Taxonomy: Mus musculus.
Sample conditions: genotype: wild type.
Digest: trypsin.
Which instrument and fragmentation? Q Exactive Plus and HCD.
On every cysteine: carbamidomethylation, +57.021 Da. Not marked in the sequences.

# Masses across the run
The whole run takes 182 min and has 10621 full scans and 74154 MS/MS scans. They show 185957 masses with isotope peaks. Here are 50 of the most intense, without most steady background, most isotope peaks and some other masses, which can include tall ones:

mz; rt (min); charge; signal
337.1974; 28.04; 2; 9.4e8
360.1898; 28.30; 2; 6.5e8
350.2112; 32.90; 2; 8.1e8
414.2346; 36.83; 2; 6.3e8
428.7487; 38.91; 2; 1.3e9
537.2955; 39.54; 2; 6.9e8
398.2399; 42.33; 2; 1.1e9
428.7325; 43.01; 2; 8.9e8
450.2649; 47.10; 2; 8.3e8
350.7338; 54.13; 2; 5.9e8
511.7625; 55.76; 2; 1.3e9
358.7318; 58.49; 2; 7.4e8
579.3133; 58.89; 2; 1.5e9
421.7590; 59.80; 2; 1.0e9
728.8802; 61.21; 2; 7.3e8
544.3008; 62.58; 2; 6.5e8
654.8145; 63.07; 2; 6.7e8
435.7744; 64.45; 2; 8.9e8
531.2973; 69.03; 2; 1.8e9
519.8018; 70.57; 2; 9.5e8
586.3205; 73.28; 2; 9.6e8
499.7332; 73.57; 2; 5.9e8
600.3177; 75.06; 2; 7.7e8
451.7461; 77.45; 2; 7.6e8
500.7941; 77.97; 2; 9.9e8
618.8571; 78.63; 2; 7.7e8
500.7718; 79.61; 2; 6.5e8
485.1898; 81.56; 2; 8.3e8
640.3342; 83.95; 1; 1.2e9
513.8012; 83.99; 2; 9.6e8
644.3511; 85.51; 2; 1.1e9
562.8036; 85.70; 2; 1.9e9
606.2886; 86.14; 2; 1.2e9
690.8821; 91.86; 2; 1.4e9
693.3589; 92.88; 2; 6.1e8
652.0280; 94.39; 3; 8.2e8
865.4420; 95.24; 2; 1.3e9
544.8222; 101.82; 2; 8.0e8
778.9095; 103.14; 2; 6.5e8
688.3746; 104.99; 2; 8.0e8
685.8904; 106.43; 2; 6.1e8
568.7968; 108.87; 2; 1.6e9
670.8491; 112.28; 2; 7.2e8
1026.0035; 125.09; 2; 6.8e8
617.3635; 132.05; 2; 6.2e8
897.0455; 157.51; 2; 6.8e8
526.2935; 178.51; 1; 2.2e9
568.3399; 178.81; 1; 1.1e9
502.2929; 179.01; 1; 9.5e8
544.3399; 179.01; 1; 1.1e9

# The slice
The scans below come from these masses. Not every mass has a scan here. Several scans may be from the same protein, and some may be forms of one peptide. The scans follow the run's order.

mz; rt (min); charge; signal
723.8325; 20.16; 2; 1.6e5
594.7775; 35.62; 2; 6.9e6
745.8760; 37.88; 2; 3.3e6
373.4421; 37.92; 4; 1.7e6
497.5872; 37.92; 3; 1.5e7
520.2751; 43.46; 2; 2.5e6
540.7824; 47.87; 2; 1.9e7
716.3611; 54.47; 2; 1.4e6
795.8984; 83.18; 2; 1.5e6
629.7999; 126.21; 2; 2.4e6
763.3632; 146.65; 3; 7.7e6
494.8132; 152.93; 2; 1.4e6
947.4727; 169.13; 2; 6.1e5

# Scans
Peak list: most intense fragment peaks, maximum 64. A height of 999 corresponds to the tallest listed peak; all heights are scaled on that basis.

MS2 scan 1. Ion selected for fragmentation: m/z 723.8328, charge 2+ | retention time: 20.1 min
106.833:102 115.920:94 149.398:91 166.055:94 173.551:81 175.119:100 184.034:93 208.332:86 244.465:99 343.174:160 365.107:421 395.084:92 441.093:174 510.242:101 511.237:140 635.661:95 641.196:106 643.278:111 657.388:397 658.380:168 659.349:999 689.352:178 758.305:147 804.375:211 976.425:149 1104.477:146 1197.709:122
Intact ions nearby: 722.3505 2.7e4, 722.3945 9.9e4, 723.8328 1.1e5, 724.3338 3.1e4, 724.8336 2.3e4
Best hit: ARDQGN[Deamidated]DSASTAPR
Est. probability: 90%
Fragment annotation:
- 175.119: y1
- 343.174: b3
- 510.242: b5-H2O
- 643.278: b6
- 689.352: y7
- 758.305: b7
- 804.375: y8
- 976.425: y10
- 1104.477: b11

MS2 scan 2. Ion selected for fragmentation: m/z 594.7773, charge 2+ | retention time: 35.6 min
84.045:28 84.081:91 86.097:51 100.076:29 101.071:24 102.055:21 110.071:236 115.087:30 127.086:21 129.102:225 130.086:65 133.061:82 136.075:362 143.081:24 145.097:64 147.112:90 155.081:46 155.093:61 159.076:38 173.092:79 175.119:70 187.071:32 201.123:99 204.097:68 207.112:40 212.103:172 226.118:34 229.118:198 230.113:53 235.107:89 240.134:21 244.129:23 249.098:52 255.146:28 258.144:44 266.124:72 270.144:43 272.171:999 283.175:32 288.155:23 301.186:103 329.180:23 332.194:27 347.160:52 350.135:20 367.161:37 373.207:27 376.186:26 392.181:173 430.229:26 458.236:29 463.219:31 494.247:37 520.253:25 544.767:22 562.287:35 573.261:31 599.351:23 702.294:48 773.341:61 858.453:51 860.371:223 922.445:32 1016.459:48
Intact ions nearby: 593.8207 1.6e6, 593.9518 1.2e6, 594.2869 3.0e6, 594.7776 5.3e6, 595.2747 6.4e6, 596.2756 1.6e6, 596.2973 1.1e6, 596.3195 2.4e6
Best hit: ATGVSAEDADPR
Est. probability: 99%
Fragment annotation:
- 84.045: imm. E-H2O
- 102.055: imm. E
- 145.097: a2
- 155.081: b2-H2O
- 173.092: b2
- 175.119: y1
- 212.103: b3-H2O
- 226.118: int(GVS-H2O)
- 230.113: b3
- 240.134: int(TGV-H2O)
- 244.129: int(GVS)
- 255.146: y2-NH3
- 258.144: int(TGV)
- 272.171: y2
- 301.186: a4
- 329.180: b4
- 458.236: y4
- 573.261: y5
- 773.341: y7
- 860.371: y8
- 1016.459: y10

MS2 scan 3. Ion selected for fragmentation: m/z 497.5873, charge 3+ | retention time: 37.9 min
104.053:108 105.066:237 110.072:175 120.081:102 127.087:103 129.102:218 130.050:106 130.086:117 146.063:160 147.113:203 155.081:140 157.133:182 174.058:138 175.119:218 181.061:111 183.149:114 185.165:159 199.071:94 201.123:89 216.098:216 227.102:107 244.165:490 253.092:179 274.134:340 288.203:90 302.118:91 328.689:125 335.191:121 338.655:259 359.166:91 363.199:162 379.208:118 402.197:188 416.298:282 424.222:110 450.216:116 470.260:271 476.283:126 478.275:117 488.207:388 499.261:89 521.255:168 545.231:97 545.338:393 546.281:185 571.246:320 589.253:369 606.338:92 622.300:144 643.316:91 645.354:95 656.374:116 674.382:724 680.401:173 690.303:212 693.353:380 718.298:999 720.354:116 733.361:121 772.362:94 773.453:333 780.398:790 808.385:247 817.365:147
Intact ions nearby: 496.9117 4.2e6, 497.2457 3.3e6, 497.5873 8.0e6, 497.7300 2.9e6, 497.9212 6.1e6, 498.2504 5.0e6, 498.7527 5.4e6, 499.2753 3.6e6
Best hit: RDSETEVEELRK
Est. probability: 99%
Fragment annotation:
- 129.102: y1-H2O
- 130.086: y1-NH3
- 147.113: y1
- 328.689: y5-H2O++
- 359.166: b3
- 416.298: y3
- 488.207: b4
- 545.338: y4
- 571.246: b5-H2O
- 589.253: b5
- 656.374: y5-H2O
- 674.382: y5
- 690.303: a6
- 718.298: b6
- 773.453: y6
- 817.365: b7

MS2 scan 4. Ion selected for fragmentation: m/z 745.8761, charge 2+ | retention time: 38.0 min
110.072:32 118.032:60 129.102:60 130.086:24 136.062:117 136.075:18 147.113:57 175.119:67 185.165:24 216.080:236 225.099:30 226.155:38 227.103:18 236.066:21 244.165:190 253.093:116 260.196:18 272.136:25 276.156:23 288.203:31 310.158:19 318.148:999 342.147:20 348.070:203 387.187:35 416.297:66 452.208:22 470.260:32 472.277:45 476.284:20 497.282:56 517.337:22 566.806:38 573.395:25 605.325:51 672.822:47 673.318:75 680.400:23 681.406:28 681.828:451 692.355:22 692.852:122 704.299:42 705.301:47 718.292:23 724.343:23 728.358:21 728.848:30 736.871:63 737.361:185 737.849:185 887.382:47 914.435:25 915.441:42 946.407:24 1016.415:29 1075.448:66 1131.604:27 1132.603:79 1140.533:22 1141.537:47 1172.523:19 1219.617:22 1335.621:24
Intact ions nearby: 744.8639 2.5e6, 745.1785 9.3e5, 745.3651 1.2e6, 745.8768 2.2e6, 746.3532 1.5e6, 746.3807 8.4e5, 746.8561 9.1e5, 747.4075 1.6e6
The same neutral mass as scan 3, in a different charge state and at about the same time. Shared peaks include scan 3's b6, y1 and y3.
Best hit: RDSETEVEELRK
Est. probability: 99%
Fragment annotation:
- 129.102: y1-H2O
- 130.086: y1-NH3
- 147.113: y1
- 272.136: b2
- 342.147: b3-NH3
- 416.297: y3
- 566.806: y9++
- 672.822: b11++
- 673.318: b11++ 13C
- 718.292: b6
- 736.871: parent-H2O++
- 737.361: parent-NH3++
- 946.407: b8
- 1075.448: b9
- 1132.603: y9
- 1219.617: y10

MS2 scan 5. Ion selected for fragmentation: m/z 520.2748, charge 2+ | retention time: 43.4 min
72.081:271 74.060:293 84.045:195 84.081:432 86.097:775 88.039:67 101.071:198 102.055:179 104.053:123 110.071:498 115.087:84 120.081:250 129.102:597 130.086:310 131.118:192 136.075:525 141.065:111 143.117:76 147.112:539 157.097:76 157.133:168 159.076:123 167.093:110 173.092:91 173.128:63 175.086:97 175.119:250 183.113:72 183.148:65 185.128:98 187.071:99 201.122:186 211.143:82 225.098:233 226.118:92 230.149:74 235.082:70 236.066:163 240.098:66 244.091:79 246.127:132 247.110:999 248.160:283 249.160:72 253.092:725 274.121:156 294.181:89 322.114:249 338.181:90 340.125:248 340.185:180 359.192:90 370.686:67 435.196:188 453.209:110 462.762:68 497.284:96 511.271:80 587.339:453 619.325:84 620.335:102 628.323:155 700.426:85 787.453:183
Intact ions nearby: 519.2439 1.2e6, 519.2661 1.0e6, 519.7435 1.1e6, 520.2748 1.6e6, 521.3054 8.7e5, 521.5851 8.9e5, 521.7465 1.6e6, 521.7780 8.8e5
Best hit: N[Deamidated]HSIPLETK
Est. probability: 99%
Fragment annotation:
- 74.060: imm. T
- 84.045: imm. E-H2O
- 84.081: imm. K-NH3
- 86.097: imm. L/I
- 88.039: a1
- 102.055: imm. E
- 110.071: imm. H
- 129.102: y1-H2O
- 130.086: y1-NH3
- 147.112: y1
- 173.128: int(SI-CO)
- 183.113: int(SI-H2O)
- 183.148: int(IP-CO)
- 201.122: int(SI)
- 211.143: int(IP)
- 225.098: a2
- 230.149: y2-H2O
- 235.082: b2-H2O
- 236.066: b2-NH3
- 248.160: y2
- 253.092: b2
- 322.114: b3-H2O
- 338.181: int(HSI)
- 340.125: b3
- 340.185: int(PLE)
- 359.192: y3-H2O
- 435.196: b4-H2O
- 453.209: b4
- 462.762: y8++
- 511.271: parent-H2O++
- 587.339: y5
- 700.426: y6
- 787.453: y7

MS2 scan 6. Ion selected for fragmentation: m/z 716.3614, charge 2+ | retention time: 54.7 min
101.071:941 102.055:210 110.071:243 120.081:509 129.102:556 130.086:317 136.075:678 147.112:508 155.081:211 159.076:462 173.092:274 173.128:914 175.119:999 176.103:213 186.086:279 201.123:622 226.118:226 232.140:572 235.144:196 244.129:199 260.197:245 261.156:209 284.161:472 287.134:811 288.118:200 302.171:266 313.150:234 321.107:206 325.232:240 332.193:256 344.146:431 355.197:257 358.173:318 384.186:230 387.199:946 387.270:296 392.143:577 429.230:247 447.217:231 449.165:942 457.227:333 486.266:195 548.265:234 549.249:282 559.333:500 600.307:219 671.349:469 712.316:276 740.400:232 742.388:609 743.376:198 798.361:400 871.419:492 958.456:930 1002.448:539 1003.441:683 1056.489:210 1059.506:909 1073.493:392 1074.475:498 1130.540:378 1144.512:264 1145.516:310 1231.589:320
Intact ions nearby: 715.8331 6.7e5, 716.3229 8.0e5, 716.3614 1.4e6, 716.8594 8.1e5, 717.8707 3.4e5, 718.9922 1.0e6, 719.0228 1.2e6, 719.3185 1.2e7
Best hit: SLTATSEAANVPDR
Est. probability: 99%
Fragment annotation:
- 102.055: imm. E
- 173.128: a2
- 175.119: y1
- 201.123: b2
- 284.161: b3-H2O
- 288.118: int(SEA)
- 302.171: b3
- 355.197: b4-H2O
- 387.199: y3
- 486.266: y4
- 600.307: y5
- 671.349: y6
- 742.388: y7
- 871.419: y8
- 958.456: y9
- 1059.506: y10
- 1130.540: y11
- 1231.589: y12

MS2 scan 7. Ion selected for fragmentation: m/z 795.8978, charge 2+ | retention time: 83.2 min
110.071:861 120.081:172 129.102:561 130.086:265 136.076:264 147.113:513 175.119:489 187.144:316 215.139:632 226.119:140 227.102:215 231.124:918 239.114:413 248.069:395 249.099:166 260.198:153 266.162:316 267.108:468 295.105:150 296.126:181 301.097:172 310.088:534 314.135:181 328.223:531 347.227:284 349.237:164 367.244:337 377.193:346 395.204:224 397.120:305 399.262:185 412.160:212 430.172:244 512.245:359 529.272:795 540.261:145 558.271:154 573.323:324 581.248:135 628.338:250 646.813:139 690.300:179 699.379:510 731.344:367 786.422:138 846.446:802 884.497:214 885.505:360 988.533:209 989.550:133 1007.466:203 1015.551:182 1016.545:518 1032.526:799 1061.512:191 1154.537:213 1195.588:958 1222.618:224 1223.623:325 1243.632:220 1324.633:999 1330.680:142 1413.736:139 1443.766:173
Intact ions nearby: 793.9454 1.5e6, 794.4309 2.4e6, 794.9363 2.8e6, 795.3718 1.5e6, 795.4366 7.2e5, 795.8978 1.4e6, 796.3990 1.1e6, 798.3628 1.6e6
Best hit: KHEYWFAVPQER as its M+1 isotope
Est. probability: 99%
Fragment annotation:
- 110.071: imm. H
- 120.081: imm. F
- 136.076: imm. Y
- 175.119: y1
- 226.119: int(PQ)
- 239.114: int(HE-CO)
- 249.099: int(HE-H2O)
- 266.162: b2
- 267.108: int(HE)
- 377.193: b3-H2O
- 395.204: b3
- 412.160: int(HEY-H2O)
- 430.172: int(HEY)
- 512.245: y4-NH3
- 529.272: y4
- 540.261: b4-H2O
- 558.271: b4
- 628.338: y5
- 699.379: y6
- 731.344: y11++
- 846.446: y7
- 1032.526: y8
- 1061.512: b8
- 1195.588: y9
- 1324.633: y10

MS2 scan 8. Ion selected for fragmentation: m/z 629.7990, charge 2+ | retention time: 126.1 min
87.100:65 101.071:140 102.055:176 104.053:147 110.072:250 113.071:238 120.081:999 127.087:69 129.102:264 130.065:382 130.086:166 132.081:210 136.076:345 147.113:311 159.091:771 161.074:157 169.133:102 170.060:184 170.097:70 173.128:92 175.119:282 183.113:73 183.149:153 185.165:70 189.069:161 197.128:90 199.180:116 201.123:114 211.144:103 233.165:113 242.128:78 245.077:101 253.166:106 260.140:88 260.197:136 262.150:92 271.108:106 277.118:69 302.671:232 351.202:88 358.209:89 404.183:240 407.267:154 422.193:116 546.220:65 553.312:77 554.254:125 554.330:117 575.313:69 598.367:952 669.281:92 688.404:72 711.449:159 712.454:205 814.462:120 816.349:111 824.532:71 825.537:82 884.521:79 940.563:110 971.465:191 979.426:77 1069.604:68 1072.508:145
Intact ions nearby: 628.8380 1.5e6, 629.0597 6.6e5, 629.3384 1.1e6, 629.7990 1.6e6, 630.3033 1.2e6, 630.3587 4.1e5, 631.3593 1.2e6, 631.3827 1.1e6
Best hit: WTGDNMFFIK
Est. probability: 99%
Fragment annotation:
- 104.053: imm. M
- 120.081: imm. F
- 129.102: y1-H2O
- 130.086: y1-NH3
- 147.113: y1
- 159.091: imm. W
- 260.140: a2
- 260.197: y2
- 407.267: y3
- 554.330: y4
- 971.465: y8
- 1072.508: y9
Apparently also in the isolation window: GMEDLIPLVNR (2+, m/z 628.84): y1 175.119, b2 189.069, b5 546.220, y5 598.367, y6 711.449, y7 824.532

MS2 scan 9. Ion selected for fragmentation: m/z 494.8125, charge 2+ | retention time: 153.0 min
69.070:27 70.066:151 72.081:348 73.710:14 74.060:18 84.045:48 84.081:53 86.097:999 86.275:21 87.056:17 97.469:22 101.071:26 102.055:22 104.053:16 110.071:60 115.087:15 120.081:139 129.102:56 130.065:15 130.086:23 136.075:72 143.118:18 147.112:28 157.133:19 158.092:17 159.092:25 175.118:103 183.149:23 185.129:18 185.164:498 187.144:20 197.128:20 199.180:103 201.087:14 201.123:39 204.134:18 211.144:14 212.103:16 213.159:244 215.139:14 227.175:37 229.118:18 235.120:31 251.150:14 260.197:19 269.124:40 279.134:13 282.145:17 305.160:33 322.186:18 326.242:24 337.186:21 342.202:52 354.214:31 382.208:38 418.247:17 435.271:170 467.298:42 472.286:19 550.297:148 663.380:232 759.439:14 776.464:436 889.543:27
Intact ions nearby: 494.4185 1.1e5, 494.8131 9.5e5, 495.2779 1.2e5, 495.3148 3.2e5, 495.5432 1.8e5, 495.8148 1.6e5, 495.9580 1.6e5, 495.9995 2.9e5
Best hit: VIILDLFR
Est. probability: 99%
Fragment annotation:
- 72.081: imm. V
- 86.097: imm. L/I
- 120.081: imm. F
- 158.092: y1-NH3
- 175.118: y1
- 185.164: a2
- 199.180: int(II-CO)
- 201.123: int(LD-CO)
- 213.159: b2
- 227.175: int(II)
- 229.118: int(LD)
- 305.160: y2-NH3
- 322.186: y2
- 326.242: b3
- 342.202: int(ILD)
- 418.247: y3-NH3
- 435.271: y3
- 550.297: y4
- 663.380: y5
- 759.439: y6-NH3
- 776.464: y6
- 889.543: y7

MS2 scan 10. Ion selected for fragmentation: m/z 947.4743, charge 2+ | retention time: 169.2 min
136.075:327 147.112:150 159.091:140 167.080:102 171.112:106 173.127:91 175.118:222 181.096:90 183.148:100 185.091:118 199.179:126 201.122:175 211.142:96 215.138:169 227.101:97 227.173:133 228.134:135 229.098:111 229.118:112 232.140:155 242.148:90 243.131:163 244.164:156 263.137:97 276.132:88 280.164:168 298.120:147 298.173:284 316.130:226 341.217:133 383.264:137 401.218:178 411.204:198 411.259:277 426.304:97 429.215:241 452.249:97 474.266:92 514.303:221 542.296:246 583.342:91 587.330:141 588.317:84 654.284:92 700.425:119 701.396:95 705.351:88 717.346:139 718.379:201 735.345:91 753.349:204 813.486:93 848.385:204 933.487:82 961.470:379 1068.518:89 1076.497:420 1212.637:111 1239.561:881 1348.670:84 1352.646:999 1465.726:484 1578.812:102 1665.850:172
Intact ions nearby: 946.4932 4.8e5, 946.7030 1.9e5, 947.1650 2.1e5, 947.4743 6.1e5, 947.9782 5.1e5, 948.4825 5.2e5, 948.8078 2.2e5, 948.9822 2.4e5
Best hit: MPSLIIYDIMNELEGR
Est. probability: 99%
Fragment annotation:
- 136.075: imm. Y
- 167.080: int(PS-H2O)
- 173.127: int(SL-CO)
- 175.118: y1
- 185.091: int(PS)
- 199.179: int(LI-CO)
- 201.122: int(SL)
- 215.138: int(EL-CO)
- 227.173: int(LI)
- 229.098: b2
- 229.118: int(DI)
- 232.140: y2
- 243.131: int(EL)
- 280.164: int(PSL-H2O)
- 298.120: b3-H2O
- 298.173: int(PSL)
- 316.130: b3
- 401.218: a4
- 411.204: b4-H2O
- 411.259: int(PSLI)
- 429.215: b4
- 474.266: y4
- 514.303: a5
- 542.296: b5
- 717.346: y6
- 848.385: y7
- 961.470: y8
- 1076.497: y9
- 1239.561: y10
- 1352.646: y11
- 1465.726: y12
- 1578.812: y13
- 1665.850: y14

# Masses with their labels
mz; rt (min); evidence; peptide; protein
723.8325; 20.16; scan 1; ARDQGN[Deamidated]DSASTAPR; Oxr1
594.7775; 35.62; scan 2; ATGVSAEDADPR; Oxr1
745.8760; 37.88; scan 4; RDSETEVEELRK; Oxr1
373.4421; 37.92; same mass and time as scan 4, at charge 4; RDSETEVEELRK; Oxr1
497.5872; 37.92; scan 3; RDSETEVEELRK; Oxr1
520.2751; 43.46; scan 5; N[Deamidated]HSIPLETK; Slc22a4 (or a close relative)
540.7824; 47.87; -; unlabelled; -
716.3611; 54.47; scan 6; SLTATSEAANVPDR; Oxr1
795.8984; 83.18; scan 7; KHEYWFAVPQER as its M+1 isotope; Oxr1
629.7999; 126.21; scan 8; WTGDNMFFIK; Oxr1
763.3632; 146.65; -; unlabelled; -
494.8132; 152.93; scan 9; VIILDLFR; Slc22a4
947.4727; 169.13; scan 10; MPSLIIYDIMNELEGR; Ptcd3

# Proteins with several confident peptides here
- Scans 1, 2, 3, 4, 6, 7 and 8: 6 peptides of Oxidation resistance protein 1 (Oxr1, Q4KMM3). These scans cover residues 304-329, 380-393, 486-497, 580-591 and 801-810 of its 866 residues.
- Scans 5 and 9: 2 peptides of Solute carrier family 22 member 4 (Slc22a4, Q9Z306). These scans cover residues 64-72 and 329-336 of its 553 residues. 1 of the peptides could also come from a close relative.